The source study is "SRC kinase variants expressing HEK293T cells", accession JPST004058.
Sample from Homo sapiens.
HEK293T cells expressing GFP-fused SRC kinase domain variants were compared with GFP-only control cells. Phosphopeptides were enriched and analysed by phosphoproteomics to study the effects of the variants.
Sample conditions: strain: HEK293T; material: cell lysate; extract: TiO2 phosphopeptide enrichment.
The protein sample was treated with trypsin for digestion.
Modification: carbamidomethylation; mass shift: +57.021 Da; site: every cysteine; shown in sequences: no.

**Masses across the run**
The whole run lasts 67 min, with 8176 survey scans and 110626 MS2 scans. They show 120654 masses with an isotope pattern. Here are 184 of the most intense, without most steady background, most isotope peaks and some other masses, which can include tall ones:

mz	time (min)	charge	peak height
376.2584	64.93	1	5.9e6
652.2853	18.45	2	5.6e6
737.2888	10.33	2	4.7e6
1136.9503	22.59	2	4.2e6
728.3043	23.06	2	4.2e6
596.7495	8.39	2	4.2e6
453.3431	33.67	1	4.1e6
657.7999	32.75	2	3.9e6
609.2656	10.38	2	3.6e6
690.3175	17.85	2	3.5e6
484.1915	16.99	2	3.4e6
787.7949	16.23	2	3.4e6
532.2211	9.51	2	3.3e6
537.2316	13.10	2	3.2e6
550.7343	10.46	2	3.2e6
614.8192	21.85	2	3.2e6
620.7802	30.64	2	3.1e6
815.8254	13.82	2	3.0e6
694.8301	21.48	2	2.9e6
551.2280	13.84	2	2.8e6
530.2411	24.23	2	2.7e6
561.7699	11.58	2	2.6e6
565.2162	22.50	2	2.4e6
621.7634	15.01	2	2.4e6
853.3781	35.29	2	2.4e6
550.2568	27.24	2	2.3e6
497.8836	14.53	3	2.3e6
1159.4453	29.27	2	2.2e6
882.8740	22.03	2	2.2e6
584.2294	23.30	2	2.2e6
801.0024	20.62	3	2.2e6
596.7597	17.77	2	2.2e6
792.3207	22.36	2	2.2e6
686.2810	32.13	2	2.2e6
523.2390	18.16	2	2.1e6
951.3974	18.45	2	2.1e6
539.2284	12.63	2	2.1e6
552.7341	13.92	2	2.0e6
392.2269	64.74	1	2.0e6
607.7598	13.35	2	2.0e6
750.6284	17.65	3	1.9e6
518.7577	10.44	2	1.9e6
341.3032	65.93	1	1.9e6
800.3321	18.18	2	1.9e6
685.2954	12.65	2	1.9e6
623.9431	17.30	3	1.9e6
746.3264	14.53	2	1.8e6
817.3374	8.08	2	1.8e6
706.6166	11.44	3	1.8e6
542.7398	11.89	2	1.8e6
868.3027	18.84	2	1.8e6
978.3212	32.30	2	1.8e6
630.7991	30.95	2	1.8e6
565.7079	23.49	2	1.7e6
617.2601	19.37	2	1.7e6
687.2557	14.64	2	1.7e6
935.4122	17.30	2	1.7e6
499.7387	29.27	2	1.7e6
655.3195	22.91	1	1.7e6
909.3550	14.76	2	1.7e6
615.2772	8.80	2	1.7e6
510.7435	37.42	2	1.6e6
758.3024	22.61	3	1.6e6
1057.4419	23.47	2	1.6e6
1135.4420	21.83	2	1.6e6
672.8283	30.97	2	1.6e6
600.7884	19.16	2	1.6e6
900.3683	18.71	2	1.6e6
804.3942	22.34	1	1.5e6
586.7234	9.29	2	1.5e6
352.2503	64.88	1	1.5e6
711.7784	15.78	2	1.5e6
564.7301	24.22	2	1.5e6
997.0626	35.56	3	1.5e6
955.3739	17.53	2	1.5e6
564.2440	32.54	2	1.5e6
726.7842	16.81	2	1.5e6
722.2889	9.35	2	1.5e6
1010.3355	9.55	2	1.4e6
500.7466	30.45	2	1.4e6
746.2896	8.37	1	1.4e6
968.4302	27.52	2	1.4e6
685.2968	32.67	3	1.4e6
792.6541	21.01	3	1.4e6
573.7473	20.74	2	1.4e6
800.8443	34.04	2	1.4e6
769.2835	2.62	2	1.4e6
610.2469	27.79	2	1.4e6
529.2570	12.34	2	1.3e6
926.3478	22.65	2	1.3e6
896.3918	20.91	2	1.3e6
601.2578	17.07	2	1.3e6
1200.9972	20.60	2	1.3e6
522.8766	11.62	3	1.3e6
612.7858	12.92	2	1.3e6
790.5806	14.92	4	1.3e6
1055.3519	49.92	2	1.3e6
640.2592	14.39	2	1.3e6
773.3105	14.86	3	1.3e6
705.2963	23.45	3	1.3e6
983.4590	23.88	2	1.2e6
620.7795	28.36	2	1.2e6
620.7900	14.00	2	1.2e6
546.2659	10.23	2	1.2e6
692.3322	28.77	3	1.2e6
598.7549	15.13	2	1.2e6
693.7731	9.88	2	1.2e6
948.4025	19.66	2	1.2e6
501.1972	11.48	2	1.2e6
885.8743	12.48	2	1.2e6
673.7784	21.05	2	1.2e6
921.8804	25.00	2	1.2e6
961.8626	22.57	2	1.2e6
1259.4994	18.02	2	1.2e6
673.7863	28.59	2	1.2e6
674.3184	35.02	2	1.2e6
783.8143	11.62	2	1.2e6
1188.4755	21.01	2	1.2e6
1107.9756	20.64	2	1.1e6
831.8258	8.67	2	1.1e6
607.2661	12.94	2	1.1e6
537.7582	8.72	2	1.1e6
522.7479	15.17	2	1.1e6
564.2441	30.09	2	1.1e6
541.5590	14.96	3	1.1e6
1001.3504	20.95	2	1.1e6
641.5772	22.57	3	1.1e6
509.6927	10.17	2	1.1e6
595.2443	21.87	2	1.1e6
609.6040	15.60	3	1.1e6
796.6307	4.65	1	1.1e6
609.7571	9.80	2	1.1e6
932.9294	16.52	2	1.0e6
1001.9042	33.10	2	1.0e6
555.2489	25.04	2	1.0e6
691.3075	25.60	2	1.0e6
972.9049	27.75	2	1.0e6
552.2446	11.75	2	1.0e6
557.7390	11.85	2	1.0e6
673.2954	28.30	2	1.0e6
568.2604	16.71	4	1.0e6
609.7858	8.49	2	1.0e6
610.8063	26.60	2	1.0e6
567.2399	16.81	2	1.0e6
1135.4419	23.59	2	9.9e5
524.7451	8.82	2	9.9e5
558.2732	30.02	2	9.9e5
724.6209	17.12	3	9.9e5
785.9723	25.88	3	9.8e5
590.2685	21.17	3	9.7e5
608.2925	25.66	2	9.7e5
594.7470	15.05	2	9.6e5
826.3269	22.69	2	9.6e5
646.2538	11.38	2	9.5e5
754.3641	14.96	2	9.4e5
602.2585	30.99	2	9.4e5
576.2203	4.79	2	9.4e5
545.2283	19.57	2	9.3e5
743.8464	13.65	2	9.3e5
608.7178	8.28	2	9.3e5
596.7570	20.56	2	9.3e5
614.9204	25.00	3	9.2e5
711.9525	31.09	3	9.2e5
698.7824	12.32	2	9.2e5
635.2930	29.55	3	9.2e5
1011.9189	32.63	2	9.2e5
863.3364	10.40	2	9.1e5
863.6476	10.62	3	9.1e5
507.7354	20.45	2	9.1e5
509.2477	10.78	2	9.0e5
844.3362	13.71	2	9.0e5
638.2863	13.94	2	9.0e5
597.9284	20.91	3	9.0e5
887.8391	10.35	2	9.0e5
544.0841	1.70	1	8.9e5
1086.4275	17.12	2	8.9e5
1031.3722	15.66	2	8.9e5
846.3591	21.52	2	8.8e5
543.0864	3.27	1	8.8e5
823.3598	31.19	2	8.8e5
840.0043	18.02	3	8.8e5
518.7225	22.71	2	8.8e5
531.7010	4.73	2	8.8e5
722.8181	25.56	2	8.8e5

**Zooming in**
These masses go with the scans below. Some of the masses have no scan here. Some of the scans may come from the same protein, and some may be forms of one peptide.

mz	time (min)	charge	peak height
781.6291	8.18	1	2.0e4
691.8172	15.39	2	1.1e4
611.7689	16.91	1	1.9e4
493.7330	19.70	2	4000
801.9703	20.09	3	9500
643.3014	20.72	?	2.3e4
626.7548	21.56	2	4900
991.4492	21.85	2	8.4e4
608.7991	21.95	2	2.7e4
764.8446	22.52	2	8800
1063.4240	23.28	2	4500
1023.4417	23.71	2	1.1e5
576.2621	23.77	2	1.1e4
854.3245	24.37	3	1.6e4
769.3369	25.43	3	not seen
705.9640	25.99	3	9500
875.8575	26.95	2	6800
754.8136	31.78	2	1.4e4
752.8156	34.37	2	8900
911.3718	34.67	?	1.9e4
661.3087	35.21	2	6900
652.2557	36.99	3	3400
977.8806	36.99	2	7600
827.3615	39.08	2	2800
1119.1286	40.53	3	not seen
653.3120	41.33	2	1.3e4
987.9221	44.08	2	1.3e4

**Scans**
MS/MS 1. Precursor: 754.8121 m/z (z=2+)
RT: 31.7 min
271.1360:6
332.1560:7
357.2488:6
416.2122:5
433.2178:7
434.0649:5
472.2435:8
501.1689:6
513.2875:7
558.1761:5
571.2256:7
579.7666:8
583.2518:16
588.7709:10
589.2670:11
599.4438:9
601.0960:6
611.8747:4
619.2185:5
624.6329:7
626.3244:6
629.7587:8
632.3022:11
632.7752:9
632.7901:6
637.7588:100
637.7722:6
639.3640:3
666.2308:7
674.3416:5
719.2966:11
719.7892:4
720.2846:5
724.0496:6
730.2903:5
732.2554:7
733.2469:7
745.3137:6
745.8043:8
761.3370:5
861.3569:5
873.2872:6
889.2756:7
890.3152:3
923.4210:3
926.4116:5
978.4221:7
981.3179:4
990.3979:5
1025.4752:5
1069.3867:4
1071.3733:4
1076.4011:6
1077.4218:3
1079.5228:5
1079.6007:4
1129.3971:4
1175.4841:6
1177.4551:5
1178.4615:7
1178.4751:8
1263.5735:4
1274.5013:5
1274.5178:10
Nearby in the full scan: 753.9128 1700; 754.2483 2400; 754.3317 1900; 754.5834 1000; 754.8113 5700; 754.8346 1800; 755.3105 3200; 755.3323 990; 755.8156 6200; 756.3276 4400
Ions assigned: 416.2122 -> y4; 730.2903 -> y6 +FS[+79.9663]; 890.3152 -> y7 +C; 1076.4011 -> y9 +SV; 1177.4551 -> y10 +T; 1274.5178 -> y11 +P; 637.7588 -> y11 2+; 719.2966 -> y12 2+ +Y; 332.1560 -> b3 +AYP; 926.4116 -> b8; 632.3022 -> y6-H3PO4; 873.2872 -> y7-NH3; 978.4221 -> y9-H3PO4; 588.7709 -> y11-H3PO4 2+; 761.3370 -> b7-H2O; 745.8043 -> precursor-H2O 2+; 589.2670 -> y11-H3PO4 2+ isotope; 1178.4615 -> y10 isotope
Top candidate: AYPTSVCFS[+79.9663]PDGK - 0.99
From: Peptidylprolyl isomerase domain and WD repeat-containing protein 1 (PPWD1, Q96BP3)

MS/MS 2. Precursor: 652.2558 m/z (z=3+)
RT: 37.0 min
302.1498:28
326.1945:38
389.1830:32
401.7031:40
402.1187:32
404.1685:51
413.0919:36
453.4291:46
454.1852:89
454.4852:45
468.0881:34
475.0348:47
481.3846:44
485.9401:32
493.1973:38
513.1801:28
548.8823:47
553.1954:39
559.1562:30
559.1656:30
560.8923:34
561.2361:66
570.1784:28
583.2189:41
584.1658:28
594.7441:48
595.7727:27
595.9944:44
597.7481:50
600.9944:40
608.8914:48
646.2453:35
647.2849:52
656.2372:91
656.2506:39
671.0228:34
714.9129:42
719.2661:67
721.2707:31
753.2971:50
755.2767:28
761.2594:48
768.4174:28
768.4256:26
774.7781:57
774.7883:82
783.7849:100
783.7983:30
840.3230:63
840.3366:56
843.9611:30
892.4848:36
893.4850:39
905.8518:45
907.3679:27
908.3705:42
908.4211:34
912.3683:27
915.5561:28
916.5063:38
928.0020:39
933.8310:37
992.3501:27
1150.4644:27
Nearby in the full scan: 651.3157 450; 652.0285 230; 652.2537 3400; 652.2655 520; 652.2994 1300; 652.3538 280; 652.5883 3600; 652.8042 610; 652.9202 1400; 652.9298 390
Ions assigned: 656.2506 -> y4; 753.2971 -> y5 +P; 907.3679 -> y7 +GP; 454.1852 -> y7 2+; 597.7481 -> y9 2+ +WT; 719.2661 -> y10 2+ +Y[+79.9663]; 783.7849 -> y11 2+ +E; 840.3366 -> y12 2+ +I; 905.8518 -> y13 2+ +M; 389.1830 -> b4; 761.2594 -> b6 +EY[+79.9663]; 774.7883 -> y11-H2O 2+; 646.2453 -> precursor-H2O 3+; 559.1562 -> internal EY[+79.9663]W
Top candidate: SGMIEY[+79.9663]WTGPPHEY[+79.9663]K - 0.99
From: Peptidylprolyl isomerase domain and WD repeat-containing protein 1 (PPWD1, Q96BP3)

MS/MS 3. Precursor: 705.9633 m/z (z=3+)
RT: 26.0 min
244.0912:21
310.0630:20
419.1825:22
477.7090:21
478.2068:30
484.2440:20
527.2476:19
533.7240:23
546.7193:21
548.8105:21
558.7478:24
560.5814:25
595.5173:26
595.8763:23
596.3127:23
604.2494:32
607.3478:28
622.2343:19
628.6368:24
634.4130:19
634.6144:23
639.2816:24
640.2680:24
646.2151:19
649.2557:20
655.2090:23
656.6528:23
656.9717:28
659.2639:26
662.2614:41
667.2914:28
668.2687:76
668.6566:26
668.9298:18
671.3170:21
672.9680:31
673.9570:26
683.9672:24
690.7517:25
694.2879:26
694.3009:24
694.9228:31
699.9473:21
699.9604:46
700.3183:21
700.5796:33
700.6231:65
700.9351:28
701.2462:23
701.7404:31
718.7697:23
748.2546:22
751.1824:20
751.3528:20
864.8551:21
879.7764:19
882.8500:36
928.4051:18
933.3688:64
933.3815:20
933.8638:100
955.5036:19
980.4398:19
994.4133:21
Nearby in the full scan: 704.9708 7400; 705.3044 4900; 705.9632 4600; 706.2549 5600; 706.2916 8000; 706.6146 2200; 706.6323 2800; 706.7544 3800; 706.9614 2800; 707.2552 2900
Ions assigned: 478.2068 -> y4; 419.1825 -> y7 2+ +PFD; 718.7697 -> y11 2+; 882.8500 -> y14 2+ +GDR; 933.3688 -> y15 2+ +T; 668.2687 -> y16 3+ +H; 640.2680 -> b10 2+; 699.9604 -> precursor-H2O 3+; 933.8638 -> y15 2+ isotope
Top candidate: IHTGDRPY[+79.9663]VCPFDGCNK - 0.90
From: Transcriptional repressor protein YY1 (YY1, P25490)

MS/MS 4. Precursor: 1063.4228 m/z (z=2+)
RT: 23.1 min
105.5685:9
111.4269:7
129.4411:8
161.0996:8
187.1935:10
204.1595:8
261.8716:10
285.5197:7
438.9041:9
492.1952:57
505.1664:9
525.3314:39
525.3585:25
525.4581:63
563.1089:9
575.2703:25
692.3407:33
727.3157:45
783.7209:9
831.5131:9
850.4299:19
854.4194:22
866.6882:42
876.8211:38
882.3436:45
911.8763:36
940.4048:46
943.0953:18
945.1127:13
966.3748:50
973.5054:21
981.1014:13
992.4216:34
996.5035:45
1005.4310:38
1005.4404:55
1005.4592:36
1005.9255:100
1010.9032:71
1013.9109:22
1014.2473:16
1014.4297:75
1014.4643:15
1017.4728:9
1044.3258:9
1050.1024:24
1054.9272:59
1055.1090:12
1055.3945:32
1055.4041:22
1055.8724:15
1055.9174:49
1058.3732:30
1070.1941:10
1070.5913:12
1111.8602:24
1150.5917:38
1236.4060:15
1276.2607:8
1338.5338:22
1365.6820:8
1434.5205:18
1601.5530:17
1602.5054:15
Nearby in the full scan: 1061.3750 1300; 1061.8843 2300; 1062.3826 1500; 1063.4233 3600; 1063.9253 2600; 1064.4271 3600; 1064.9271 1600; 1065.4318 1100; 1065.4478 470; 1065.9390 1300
Ions assigned: no ion series assigned
Top candidate: unassigned

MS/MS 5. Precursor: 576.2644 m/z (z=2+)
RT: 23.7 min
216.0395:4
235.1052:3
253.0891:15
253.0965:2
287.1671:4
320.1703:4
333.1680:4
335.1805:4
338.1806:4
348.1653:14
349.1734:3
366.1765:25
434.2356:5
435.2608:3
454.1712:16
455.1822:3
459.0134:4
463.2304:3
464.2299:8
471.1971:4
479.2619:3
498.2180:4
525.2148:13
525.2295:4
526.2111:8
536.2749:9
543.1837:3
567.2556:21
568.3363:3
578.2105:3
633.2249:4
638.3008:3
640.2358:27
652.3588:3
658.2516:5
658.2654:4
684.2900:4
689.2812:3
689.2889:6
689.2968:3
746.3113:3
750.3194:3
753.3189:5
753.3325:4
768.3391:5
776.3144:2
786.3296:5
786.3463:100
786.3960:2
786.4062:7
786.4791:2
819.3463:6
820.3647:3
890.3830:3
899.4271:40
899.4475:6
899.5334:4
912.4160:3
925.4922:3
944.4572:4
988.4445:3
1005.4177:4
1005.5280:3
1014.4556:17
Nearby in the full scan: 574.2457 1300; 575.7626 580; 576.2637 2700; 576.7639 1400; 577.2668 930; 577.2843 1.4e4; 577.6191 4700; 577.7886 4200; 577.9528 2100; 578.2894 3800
Ions assigned: 689.2889 -> y5; 786.3463 -> y6 +P; 899.4271 -> y7 +I; 1014.4556 -> y8 +D; 253.0965 -> b2 +HD; 366.1765 -> b3 +I; 463.2304 -> b4 +P; 819.3463 -> b6 +IY[+79.9663]; 890.3830 -> b7 +A; 1005.4177 -> b8 +D; 768.3391 -> y6-H2O; 348.1653 -> b3-H2O; 338.1806 -> a3; 567.2556 -> precursor-H2O 2+; 454.1712 -> internal PIY[+79.9663]; 525.2148 -> internal PIY[+79.9663]A; 543.1837 -> internal IY[+79.9663]AD; 640.2358 -> internal PIY[+79.9663]AD
Top candidate: HDIPIY[+79.9663]ADK - 0.99
From: Inorganic pyrophosphatase (PPA1, Q15181)

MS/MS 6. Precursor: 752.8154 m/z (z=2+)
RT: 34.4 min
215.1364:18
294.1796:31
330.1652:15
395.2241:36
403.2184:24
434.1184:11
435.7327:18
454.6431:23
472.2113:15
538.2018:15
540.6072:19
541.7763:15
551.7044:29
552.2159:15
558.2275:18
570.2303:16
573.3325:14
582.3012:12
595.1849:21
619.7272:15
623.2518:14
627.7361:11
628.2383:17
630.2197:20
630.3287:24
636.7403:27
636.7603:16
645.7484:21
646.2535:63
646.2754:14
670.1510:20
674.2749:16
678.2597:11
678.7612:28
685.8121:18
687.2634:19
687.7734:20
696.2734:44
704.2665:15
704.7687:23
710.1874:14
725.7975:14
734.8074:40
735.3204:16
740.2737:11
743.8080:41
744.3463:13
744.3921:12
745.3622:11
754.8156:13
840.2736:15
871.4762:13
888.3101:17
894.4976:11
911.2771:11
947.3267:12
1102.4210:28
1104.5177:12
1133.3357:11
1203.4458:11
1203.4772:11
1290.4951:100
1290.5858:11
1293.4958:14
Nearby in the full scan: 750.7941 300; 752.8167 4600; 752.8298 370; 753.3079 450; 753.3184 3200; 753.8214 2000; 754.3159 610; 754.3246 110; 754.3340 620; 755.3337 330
Ions assigned: 294.1796 -> y2 +FK; 395.2241 -> y3 +T; 744.3463 -> y6 +DSF; 1102.4210 -> y8 +DY[+79.9663]; 551.7044 -> y8 2+; 1203.4458 -> y9 +T; 1290.4951 -> y10 +S; 645.7484 -> y10 2+; 696.2734 -> y11 2+ +T; 215.1364 -> b2 +IT; 403.2184 -> b4 +ST; 636.7403 -> y10-H2O 2+; 687.2634 -> y11-H2O 2+; 687.7734 -> y11-NH3 2+; 743.8080 -> precursor-H2O 2+
Top candidate: ITSTDY[+79.9663]DSFTFK - 0.98
From: PR domain zinc finger protein 10 (PRDM10, Q9NQV6)

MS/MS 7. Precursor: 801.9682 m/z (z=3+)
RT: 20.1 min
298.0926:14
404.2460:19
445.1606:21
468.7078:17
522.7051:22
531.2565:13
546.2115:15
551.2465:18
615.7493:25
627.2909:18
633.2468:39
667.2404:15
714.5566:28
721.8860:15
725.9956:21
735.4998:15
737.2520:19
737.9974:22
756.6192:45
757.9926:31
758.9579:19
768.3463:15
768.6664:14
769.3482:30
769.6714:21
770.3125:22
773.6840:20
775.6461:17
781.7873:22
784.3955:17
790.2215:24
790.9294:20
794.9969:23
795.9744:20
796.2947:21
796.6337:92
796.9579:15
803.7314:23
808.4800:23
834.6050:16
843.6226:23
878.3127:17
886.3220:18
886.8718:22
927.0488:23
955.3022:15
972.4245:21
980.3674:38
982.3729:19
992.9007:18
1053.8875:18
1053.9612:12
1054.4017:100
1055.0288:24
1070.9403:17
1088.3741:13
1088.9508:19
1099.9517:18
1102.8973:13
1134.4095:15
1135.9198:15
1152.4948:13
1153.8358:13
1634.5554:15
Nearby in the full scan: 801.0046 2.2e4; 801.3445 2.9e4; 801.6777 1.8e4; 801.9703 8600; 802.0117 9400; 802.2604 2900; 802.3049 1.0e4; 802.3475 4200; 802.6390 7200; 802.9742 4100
Ions assigned: 886.3220 -> y13 2+; 980.3674 -> y15 2+ +TS; 1053.8875 -> y16 2+ +F; 298.0926 -> b2 +HC; 445.1606 -> b3 +F; 546.2115 -> b4 +T; 633.2468 -> b5 +S; 1088.3741 -> b8 +PDY[+79.9663]; 795.9744 -> precursor-H2O 3+; 796.2947 -> precursor-NH3 3+
Top candidate: HCFTSPDY[+79.9663]QQQCHEMAER - 0.90
From: Splicing regulator SDE2 (SDE2, Q6IQ49)

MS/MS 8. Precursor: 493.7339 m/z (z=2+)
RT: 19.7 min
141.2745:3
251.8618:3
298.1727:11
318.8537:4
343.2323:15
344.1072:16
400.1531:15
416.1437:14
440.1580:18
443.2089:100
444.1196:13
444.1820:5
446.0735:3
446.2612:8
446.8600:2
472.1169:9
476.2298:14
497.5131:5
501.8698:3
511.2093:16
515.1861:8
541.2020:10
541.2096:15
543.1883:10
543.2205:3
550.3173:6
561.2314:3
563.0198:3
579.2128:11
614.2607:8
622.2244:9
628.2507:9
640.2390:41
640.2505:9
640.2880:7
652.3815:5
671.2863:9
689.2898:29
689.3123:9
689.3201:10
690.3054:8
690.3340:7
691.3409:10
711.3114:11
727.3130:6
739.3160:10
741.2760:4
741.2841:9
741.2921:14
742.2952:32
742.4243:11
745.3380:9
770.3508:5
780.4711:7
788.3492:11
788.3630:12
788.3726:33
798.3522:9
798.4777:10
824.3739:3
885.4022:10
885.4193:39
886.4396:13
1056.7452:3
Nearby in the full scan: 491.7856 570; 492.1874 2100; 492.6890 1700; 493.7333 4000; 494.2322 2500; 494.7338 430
Ions assigned: 446.2612 -> y4; 689.2898 -> y5 +Y[+79.9663]; 788.3630 -> y6 +V; 885.4193 -> y7 +P; 443.2089 -> y7 2+; 298.1727 -> b3 +TPV; 541.2096 -> b4 +Y[+79.9663]; 741.2841 -> b6 +AE; 671.2863 -> y5-H2O; 770.3508 -> y6-H2O; 440.1580 -> internal PVY[+79.9663]; 444.1196 -> internal Y[+79.9663]AE; 543.1883 -> internal VY[+79.9663]AE; 640.2390 -> internal PVY[+79.9663]AE
Top candidate: TPVY[+79.9663]AEVK - 0.99
From: Protein argonaute-2 (AGO2, Q9UKV8) (or a close relative)

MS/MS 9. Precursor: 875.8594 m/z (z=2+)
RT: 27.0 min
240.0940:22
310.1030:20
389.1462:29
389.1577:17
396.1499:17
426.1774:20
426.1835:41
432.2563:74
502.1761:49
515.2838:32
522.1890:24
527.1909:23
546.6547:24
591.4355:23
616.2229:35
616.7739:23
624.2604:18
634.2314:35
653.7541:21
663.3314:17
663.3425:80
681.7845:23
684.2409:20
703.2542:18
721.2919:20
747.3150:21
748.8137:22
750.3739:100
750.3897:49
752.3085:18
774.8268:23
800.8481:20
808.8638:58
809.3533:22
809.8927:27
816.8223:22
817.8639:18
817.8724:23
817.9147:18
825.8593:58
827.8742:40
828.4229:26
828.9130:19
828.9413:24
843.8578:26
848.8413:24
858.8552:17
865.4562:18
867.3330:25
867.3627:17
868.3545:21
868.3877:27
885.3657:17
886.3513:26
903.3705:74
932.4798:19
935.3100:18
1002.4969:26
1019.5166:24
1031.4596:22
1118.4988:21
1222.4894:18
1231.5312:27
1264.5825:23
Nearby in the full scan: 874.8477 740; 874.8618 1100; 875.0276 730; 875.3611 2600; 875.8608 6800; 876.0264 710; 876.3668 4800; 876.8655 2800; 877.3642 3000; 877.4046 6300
Ions assigned: 432.2563 -> y4; 663.3425 -> y7 +SGS; 750.3739 -> y8 +S; 1231.5312 -> y12; 681.7845 -> y13 2+ +M; 747.3150 -> y14 2+ +M; 389.1462 -> b3 +EQM; 634.2314 -> b5 +MN; 932.4798 -> y10-H3PO4; 1019.5166 -> y11-H3PO4; 502.1761 -> b4-H2O; 616.2229 -> b5-H2O; 703.2542 -> b6-H2O; 903.3705 -> b8-H3PO4
Top candidate: EQMMNSS[+79.9663]ISSGSGSLR - 0.95
From: Isoform 2 of Disks large homolog 1 (DLG1, Q12959-2) (or a close relative)

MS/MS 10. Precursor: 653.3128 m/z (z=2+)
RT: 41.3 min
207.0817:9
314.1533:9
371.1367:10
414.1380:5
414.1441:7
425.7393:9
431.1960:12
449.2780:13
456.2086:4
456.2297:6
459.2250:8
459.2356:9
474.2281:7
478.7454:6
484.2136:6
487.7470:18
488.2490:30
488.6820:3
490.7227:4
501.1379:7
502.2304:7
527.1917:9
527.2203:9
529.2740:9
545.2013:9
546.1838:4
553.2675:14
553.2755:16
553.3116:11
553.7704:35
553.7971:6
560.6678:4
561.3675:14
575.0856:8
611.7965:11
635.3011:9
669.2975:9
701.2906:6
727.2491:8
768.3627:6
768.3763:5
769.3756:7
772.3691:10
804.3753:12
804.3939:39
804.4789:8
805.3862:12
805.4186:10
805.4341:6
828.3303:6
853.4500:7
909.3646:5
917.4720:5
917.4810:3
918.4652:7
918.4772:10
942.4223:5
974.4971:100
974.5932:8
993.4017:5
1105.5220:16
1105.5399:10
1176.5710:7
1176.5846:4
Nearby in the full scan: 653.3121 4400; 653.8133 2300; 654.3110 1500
Ions assigned: 561.3675 -> y5; 804.3939 -> y6 +Y[+79.9663]; 917.4720 -> y7 +I; 459.2356 -> y7 2+; 974.4971 -> y8 +G; 487.7470 -> y8 2+; 1105.5399 -> y9 +M; 553.2755 -> y9 2+; 1176.5710 -> y10 +A; 502.2304 -> b5; 478.7454 -> y8-H2O 2+; 371.1367 -> b4-H2O; 484.2136 -> b5-H2O; 727.2491 -> b6-H2O; 414.1441 -> internal GIY[+79.9663]; 545.2013 -> internal Y[+79.9663]IST
Top candidate: EAMGIY[+79.9663]ISTLK - 0.99
From: Activator of 90 kDa heat shock protein ATPase homolog 1 (AHSA1, O95433)

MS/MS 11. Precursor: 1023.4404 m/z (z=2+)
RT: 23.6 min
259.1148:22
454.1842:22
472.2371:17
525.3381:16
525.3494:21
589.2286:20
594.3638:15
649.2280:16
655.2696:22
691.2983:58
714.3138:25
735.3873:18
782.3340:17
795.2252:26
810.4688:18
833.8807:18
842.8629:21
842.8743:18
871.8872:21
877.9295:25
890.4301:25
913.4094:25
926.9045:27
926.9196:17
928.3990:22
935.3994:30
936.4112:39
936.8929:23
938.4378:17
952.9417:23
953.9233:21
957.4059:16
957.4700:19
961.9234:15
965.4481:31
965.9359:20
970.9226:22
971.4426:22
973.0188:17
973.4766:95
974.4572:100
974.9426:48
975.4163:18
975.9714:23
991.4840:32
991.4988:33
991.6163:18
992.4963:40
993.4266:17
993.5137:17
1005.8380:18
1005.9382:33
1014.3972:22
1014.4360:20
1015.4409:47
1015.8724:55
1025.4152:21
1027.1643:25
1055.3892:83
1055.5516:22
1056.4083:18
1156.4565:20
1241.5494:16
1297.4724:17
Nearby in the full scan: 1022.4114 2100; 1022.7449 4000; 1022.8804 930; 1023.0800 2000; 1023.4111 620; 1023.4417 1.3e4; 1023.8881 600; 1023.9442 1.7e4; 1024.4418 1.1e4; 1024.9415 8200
Ions assigned: 1055.3892 -> y10; 525.3381 -> b5; 890.4301 -> b8 +S[+79.9663]PT; 991.4840 -> b9 +T; 935.3994 -> b17 2+; 970.9226 -> b18 2+ +A; 957.4059 -> y10-H3PO4; 594.3638 -> b6-H3PO4; 973.4766 -> b9-H2O; 974.4572 -> precursor-H3PO4 2+; 1014.4360 -> precursor-H2O 2+
Top candidate: KPVTVS[+79.9663]PTTPTS[+79.9663]PTEGEAS - 0.70; or KPVTVS[+79.9663]PTTPTSPT[+79.9663]EGEAS - 0.10
The doubt is over which residue is modified.
From: Cytoplasmic dynein 1 light intermediate chain 1 (DYNC1LI1, Q9Y6G9), if the peptide is right

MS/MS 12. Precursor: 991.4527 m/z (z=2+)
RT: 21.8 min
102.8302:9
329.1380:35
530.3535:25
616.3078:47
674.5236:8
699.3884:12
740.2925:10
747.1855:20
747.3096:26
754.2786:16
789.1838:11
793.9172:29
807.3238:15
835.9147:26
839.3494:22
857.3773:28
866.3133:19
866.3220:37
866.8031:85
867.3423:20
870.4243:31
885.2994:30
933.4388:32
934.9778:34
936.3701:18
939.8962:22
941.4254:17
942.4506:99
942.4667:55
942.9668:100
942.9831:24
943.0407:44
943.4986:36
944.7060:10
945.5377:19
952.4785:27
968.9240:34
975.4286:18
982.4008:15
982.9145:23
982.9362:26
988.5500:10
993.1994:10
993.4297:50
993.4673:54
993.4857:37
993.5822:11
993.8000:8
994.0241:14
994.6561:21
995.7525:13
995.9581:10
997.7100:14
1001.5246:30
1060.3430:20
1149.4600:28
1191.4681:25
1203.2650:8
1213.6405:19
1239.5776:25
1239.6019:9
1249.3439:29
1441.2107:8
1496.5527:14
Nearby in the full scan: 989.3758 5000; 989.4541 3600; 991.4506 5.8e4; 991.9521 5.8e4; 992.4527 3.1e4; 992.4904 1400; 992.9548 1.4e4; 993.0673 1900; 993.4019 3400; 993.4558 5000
Ions assigned: no ion series assigned
Top candidate: unassigned

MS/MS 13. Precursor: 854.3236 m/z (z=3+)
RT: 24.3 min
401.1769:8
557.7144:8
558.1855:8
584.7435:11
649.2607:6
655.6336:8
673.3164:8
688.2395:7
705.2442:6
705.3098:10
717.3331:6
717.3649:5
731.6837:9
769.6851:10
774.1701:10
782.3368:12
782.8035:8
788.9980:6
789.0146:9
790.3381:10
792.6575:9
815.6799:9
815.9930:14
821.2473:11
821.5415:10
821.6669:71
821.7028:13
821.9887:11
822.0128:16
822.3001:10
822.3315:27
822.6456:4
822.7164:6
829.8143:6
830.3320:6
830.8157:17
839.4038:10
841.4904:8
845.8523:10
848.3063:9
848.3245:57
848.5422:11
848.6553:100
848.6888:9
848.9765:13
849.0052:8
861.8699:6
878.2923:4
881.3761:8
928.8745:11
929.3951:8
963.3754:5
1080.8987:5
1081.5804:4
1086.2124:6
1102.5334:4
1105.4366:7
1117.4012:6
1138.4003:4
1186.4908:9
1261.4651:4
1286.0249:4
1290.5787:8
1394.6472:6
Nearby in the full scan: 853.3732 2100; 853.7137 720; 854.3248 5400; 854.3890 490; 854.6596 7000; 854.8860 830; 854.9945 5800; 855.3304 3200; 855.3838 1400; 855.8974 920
Ions assigned: no ion series assigned
Top candidate: unknown

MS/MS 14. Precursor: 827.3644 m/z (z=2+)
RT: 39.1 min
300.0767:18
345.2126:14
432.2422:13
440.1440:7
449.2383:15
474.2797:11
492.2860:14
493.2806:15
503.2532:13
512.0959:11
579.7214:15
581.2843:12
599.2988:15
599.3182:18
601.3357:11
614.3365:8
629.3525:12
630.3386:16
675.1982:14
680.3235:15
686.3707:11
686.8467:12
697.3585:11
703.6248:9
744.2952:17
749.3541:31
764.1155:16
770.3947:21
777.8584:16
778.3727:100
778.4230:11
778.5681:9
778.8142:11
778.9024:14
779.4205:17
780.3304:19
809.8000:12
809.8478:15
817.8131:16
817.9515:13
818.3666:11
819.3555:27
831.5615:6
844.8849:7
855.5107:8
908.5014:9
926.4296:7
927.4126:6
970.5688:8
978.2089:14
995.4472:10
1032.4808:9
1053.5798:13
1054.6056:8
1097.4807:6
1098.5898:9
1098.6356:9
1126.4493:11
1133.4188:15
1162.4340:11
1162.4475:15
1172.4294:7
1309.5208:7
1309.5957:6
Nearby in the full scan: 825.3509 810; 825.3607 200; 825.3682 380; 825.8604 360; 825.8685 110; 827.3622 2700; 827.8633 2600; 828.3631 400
Ions assigned: 345.2126 -> y3 +PTK; 492.2860 -> y4 +F; 629.3525 -> y5 +H; 855.5107 -> y7 +LL; 1098.5898 -> y9 +QD; 1162.4475 -> b10; 1309.5208 -> b11 +F; 474.2797 -> y4-H2O; 300.0767 -> b3-H3PO4; 927.4126 -> b9-H3PO4; 778.3727 -> precursor-H3PO4 2+; 818.3666 -> precursor-H2O 2+
Top candidate: S[+79.9663]DDGTQDLLHFPTK - 0.85; or SDDGT[+79.9663]QDLLHFPTK - 0.05
The doubt is over which residue is modified.
From: PR domain zinc finger protein 10 (PRDM10, Q9NQV6)

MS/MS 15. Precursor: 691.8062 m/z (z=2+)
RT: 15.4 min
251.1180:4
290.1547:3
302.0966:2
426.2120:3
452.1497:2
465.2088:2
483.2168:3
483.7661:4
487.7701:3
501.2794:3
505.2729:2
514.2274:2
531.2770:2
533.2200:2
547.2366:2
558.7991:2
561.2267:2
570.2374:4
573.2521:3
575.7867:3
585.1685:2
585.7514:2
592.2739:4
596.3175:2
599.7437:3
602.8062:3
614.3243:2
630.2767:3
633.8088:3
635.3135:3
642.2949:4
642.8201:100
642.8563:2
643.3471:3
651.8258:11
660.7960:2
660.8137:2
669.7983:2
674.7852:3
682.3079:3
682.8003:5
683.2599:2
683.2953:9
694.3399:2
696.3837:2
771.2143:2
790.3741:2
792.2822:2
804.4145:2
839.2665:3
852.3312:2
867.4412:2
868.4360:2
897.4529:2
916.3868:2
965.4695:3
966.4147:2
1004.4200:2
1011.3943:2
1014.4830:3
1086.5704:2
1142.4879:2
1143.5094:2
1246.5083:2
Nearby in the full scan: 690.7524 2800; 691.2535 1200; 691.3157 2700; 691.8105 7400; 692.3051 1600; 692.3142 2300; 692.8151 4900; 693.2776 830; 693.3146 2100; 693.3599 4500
Ions assigned: 302.0966 -> b3 +GED; 852.3312 -> b7; 483.2168 -> b8 2+ +L; 614.3243 -> y6-H3PO4; 867.4412 -> b8-H3PO4; 642.8201 -> precursor-H3PO4 2+; 682.8003 -> precursor-H2O 2+; 683.2953 -> precursor-NH3 2+
Top candidate: GEDVNRT[+79.9663]LEGGR - 0.90
From: Myotrophin (MTPN, P58546)

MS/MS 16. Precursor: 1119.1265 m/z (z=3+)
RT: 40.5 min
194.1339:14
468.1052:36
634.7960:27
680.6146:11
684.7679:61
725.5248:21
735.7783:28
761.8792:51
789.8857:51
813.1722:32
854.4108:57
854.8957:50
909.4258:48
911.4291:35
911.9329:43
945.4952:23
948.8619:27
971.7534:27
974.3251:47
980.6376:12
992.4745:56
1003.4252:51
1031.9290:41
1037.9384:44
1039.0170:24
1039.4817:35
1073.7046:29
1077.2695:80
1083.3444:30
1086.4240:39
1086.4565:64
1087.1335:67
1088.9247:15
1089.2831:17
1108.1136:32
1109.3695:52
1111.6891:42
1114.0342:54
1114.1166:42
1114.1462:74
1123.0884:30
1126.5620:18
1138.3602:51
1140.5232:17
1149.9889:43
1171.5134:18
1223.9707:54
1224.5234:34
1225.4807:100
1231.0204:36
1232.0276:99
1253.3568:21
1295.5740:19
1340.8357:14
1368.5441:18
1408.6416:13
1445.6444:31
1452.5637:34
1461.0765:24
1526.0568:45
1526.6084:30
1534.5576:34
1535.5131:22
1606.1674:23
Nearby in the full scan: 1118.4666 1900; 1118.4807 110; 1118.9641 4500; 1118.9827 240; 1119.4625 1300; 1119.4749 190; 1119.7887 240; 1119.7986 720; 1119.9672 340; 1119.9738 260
Ions assigned: 1138.3602 -> y8; 1223.9707 -> y20 2+; 909.4258 -> b8; 1295.5740 -> b11 +EEQ; 1408.6416 -> b12 +I; 789.8857 -> b14 2+ +IG; 854.4108 -> b15 2+ +E; 911.4291 -> b16 2+ +N; 1231.0204 -> b21 2+; 1086.4240 -> y18-NH3 2+; 1086.4565 -> precursor-H3PO4 3+; 911.9329 -> b16 2+ isotope
Top candidate: DIDHETVVEEQIIGENSPPDY[+79.9663]SEY[+79.9663]MTGK - 0.85
From: Transcriptional repressor protein YY1 (YY1, P25490)

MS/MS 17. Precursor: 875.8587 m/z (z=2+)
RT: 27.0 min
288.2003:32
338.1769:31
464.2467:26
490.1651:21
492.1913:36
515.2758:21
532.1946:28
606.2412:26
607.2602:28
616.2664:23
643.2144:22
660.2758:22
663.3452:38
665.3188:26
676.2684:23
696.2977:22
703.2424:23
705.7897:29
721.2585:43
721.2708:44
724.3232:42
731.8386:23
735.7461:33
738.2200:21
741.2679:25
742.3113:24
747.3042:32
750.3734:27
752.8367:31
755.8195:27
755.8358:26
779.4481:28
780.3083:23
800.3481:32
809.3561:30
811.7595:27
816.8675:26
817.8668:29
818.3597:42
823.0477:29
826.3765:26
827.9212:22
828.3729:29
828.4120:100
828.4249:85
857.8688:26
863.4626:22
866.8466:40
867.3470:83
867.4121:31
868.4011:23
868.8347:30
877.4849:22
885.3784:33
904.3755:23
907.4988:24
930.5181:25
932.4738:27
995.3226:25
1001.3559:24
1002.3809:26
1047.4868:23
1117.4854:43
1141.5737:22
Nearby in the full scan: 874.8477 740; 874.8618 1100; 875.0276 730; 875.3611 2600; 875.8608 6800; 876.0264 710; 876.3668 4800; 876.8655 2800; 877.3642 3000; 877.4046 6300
Same precursor as scan 9 and at about the same time. Recurring here: that scan's y7, y8 and y14 2+.
Ions assigned: 288.2003 -> y2 +LR; 663.3452 -> y7; 750.3734 -> y8 +S; 863.4626 -> y9 +I; 1117.4854 -> y11 +SS[+79.9663]; 616.2664 -> y12 2+ +N; 747.3042 -> y14 2+ +MM; 721.2585 -> b6; 1001.3559 -> b8 +S[+79.9663]I; 932.4738 -> y10-H3PO4; 607.2602 -> y12-H2O 2+; 703.2424 -> b6-H2O; 866.8466 -> precursor-H2O 2+; 867.3470 -> precursor-NH3 2+
Top candidate: EQMMNSS[+79.9663]ISSGSGSLR - 0.95; or EQMMNS[+79.9663]SISSGSGSLR - 0.05
The doubt is over which residue is modified.
From: Isoform 2 of Disks large homolog 1 (DLG1, Q12959-2) (or a close relative)

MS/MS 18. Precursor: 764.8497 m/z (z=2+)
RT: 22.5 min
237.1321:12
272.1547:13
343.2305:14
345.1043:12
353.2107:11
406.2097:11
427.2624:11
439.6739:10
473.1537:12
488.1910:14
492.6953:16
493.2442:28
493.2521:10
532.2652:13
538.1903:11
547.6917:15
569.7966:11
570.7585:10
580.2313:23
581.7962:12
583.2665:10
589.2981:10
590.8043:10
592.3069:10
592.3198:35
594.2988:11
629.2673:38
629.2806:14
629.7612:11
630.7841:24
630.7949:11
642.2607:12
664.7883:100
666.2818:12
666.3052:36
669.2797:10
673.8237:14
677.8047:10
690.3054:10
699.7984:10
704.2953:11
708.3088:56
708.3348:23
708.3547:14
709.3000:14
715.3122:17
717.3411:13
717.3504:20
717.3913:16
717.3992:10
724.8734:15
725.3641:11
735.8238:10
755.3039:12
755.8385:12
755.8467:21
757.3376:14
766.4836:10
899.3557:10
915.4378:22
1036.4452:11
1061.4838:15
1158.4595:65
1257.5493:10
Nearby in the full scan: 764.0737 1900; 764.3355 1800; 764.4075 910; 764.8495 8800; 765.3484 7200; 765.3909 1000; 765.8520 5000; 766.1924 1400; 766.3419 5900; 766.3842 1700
Ions assigned: 406.2097 -> y3 +CVK; 493.2442 -> y4 +S; 592.3069 -> y5 +V; 915.4378 -> y8 +EGH; 1158.4595 -> y9 +Y[+79.9663]; 1257.5493 -> y10 +V; 629.2673 -> y10 2+; 664.7883 -> y11 2+ +A; 708.3088 -> y12 2+ +S; 1036.4452 -> b9; 642.2607 -> b11 2+ +SC; 699.7984 -> y12-NH3 2+; 755.8385 -> precursor-H2O 2+
Top candidate: LSAVY[+79.9663]EGHVSCVK - 0.99
From: Myotrophin (MTPN, P58546)

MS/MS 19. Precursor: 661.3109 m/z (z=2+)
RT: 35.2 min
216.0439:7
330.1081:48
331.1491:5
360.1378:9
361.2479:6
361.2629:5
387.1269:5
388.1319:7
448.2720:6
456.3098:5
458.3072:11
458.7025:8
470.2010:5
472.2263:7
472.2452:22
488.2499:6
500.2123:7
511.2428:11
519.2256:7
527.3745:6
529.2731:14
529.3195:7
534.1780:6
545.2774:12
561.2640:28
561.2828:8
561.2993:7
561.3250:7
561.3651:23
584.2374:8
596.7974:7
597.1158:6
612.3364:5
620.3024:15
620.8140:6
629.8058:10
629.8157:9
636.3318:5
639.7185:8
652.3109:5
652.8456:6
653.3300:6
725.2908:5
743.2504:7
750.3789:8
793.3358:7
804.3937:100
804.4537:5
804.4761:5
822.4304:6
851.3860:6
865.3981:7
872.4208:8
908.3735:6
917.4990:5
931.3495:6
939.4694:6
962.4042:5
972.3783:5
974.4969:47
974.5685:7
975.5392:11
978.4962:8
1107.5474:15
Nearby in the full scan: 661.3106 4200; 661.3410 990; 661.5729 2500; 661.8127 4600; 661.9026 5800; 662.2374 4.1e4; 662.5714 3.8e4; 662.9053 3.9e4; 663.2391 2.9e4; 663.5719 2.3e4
Compared with scan 10, this peptide measures about 16.00 Da heavier. Recurring here: that scan's y5, y6 and y8. Shifted by that mass, divided by the ion's charge: that scan's y9 2+ to 561.2640.
Ions assigned: 361.2479 -> y3 +TLK; 448.2720 -> y4 +S; 561.3651 -> y5 +I; 804.3937 -> y6 +Y[+79.9663]; 974.4969 -> y8 +GI; 561.2640 -> y9 2+ +M[+15.9949]; 596.7974 -> y10 2+ +A; 529.2731 -> y9-CH4SO 2+; 330.1081 -> b3-H2O; 387.1269 -> b4-H2O; 500.2123 -> b5-H2O; 743.2504 -> b6-H2O; 652.3109 -> precursor-H2O 2+; 216.0439 -> imm(Y(ph))
Top candidate: EAM[+15.9949]GIY[+79.9663]ISTLK - 0.99
From: Activator of 90 kDa heat shock protein ATPase homolog 1 (AHSA1, O95433)

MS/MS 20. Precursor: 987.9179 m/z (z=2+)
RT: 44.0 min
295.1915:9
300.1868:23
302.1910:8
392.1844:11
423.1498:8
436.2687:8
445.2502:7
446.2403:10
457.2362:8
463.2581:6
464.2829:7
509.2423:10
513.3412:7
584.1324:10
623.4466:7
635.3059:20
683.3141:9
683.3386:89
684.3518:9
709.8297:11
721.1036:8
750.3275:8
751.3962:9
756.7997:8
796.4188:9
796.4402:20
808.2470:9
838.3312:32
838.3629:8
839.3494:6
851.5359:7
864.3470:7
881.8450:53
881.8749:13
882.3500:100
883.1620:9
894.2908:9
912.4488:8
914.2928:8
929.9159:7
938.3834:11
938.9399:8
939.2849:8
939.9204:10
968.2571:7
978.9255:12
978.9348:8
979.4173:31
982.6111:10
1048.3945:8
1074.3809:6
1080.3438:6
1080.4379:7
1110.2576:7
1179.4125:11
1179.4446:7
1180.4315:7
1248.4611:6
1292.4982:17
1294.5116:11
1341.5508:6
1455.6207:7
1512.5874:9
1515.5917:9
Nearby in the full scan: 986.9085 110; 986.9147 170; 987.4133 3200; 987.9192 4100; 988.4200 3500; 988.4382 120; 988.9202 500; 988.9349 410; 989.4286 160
Ions assigned: 457.2362 -> y3 +YFK; 683.3386 -> y5 +PE; 796.4188 -> y6 +L; 1512.5874 -> y12; 756.7997 -> y12 2+; 838.3312 -> y13 2+ +Y; 881.8450 -> y14 2+ +S; 938.3834 -> y15 2+ +I; 300.1868 -> b3 +VIS; 463.2581 -> b4 +Y; 635.3059 -> b6 +GD; 750.3275 -> b7 +D; 1179.4125 -> b10 +Y[+79.9663]AD; 1292.4982 -> b11 +L; 445.2502 -> b4-H2O; 938.9399 -> precursor-H3PO4 2+; 978.9255 -> precursor-H2O 2+; 979.4173 -> precursor-NH3 2+; 423.1498 -> internal SYGD; 882.3500 -> y14 2+ isotope
Top candidate: VISYGDDY[+79.9663]ADLPEYFK - 0.90
From: Protein FAM118B (FAM118B, Q9BPY3)

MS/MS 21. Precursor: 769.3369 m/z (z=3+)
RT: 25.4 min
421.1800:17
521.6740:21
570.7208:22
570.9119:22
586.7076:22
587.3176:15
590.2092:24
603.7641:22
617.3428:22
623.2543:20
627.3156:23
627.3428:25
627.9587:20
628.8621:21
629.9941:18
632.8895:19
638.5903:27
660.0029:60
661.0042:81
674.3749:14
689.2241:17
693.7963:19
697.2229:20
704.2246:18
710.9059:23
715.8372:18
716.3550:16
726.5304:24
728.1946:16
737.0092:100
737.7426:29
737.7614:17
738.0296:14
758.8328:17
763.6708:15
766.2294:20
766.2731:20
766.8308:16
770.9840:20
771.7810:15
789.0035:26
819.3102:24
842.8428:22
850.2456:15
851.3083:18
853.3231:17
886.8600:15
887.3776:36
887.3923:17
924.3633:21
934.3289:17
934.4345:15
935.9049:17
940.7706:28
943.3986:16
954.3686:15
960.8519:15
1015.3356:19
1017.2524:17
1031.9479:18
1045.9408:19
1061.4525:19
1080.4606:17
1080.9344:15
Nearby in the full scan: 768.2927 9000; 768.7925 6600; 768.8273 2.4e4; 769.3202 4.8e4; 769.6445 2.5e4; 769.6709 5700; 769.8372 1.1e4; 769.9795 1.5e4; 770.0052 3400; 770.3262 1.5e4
Ions assigned: 421.1800 -> y3 +CNK; 842.8428 -> y14 2+; 1061.4525 -> y18 2+; 886.8600 -> b16 2+; 943.3986 -> b17 2+ +I; 1080.4606 -> b19 2+ +CN; 763.6708 -> precursor-NH3 3+
Top candidate: SPPRPSPGGLHY[+79.9663]SDEDICNK - 0.80; or SPPRPSPGGLHYS[+79.9663]DEDICNK - 0.05
The doubt is over which residue is modified.
From: Protein sidekick-1 (SDK1, Q7Z5N4)

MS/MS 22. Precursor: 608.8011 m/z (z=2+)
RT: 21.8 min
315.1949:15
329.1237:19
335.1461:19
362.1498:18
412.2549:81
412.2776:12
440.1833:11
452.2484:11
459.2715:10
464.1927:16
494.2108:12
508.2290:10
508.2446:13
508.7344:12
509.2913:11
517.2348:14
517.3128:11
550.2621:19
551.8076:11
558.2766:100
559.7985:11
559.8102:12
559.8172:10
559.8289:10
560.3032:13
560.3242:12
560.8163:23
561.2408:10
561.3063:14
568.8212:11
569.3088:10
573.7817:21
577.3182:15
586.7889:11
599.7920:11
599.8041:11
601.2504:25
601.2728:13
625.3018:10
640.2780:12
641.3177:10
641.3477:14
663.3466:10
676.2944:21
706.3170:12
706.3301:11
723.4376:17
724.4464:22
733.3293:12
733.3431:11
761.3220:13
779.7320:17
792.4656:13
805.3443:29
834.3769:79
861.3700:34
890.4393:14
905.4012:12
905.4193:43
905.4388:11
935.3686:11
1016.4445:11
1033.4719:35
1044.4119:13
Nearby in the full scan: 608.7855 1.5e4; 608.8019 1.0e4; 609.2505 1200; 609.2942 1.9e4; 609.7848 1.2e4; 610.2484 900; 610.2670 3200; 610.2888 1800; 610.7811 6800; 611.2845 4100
Ions assigned: 412.2549 -> y4; 723.4376 -> y7 +PTL; 890.4393 -> y8 +S[+79.9663]; 558.2766 -> y10 2+ +PQ; 805.3443 -> b7; 792.4656 -> y8-H3PO4; 509.2913 -> y10-H3PO4 2+; 559.8172 -> precursor-H3PO4 2+; 599.7920 -> precursor-H2O 2+; 560.3242 -> precursor-H3PO4 2+ isotope
Top candidate: TPQS[+79.9663]PTLPPAK - 0.90
From: Coxsackievirus and adenovirus receptor (CXADR, P78310)

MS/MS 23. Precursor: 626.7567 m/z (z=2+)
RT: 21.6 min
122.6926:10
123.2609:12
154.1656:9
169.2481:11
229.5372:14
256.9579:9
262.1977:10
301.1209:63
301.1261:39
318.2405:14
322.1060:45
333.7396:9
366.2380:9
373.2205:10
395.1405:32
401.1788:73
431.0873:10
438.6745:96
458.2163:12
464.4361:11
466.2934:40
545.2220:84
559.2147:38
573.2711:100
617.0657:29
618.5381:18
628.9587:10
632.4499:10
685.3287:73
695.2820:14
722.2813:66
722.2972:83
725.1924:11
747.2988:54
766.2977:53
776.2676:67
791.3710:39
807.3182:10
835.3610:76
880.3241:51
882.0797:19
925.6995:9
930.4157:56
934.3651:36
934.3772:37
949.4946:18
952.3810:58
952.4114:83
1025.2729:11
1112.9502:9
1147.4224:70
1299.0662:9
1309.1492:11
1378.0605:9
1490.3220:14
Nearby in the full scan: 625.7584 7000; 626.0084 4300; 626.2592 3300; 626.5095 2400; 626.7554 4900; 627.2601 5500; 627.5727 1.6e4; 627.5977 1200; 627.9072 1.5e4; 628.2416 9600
Ions assigned: 952.3810 -> y6; 545.2220 -> y7 2+ +H; 301.1261 -> b2 +YH; 559.2147 -> b4 +EE; 722.2813 -> b5 +Y; 835.3610 -> b6 +L; 934.3651 -> y6-H2O
Top candidate: YHEEYLY[+79.9663]R - 0.95
From: UDP-N-acetylglucosamine transferase subunit ALG13 (ALG13, Q9NP73)

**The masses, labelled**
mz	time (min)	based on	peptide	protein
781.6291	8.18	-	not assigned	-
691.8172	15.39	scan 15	GEDVNRT[+79.9663]LEGGR	MTPN
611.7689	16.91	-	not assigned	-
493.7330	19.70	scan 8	TPVY[+79.9663]AEVK	AGO2 (or a close relative)
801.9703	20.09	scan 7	HCFTSPDY[+79.9663]QQQCHEMAER	SDE2
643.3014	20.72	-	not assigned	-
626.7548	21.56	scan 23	YHEEYLY[+79.9663]R	ALG13
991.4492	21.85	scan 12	not assigned	-
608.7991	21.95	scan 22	TPQS[+79.9663]PTLPPAK	CXADR
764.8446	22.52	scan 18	LSAVY[+79.9663]EGHVSCVK	MTPN
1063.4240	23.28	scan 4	not assigned	-
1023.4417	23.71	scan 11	KPVTVS[+79.9663]PTTPTS[+79.9663]PTEGEAS (uncertain)	DYNC1LI1, if the peptide is right
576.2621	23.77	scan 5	HDIPIY[+79.9663]ADK	PPA1
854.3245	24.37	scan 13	not assigned	-
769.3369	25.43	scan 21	SPPRPSPGGLHY[+79.9663]SDEDICNK (site uncertain)	SDK1
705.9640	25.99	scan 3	IHTGDRPY[+79.9663]VCPFDGCNK	YY1
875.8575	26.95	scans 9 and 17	EQMMNSS[+79.9663]ISSGSGSLR	DLG1 (or a close relative)
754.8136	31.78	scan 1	AYPTSVCFS[+79.9663]PDGK	PPWD1
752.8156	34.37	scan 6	ITSTDY[+79.9663]DSFTFK	PRDM10
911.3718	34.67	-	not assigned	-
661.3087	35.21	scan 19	EAM[+15.9949]GIY[+79.9663]ISTLK	AHSA1
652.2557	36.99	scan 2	SGMIEY[+79.9663]WTGPPHEY[+79.9663]K	PPWD1
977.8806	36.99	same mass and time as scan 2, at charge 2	SGMIEY[+79.9663]WTGPPHEY[+79.9663]K	PPWD1
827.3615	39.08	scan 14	S[+79.9663]DDGTQDLLHFPTK (site uncertain)	PRDM10
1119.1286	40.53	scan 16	DIDHETVVEEQIIGENSPPDY[+79.9663]SEY[+79.9663]MTGK	YY1
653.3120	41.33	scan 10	EAMGIY[+79.9663]ISTLK	AHSA1
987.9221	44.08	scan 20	VISYGDDY[+79.9663]ADLPEYFK	FAM118B

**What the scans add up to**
- Scans 1 and 2: 2 peptides of Peptidylprolyl isomerase domain and WD repeat-containing protein 1 (PPWD1, Q96BP3). These scans cover residues 244-258 and 281-293 of its 646 residues.
- Scans 3 and 16: 2 peptides of Transcriptional repressor protein YY1 (YY1, P25490). These scans cover residues 231-258 and 376-392 of its 414 residues.
- Scans 6 and 14: 2 peptides of PR domain zinc finger protein 10 (PRDM10, Q9NQV6). These scans cover residues 424-437 and 717-728 of its 1147 residues.
- Scans 15 and 18: 2 peptides of Myotrophin (MTPN, P58546). These scans cover residues 25-36 and 73-85 of its 118 residues.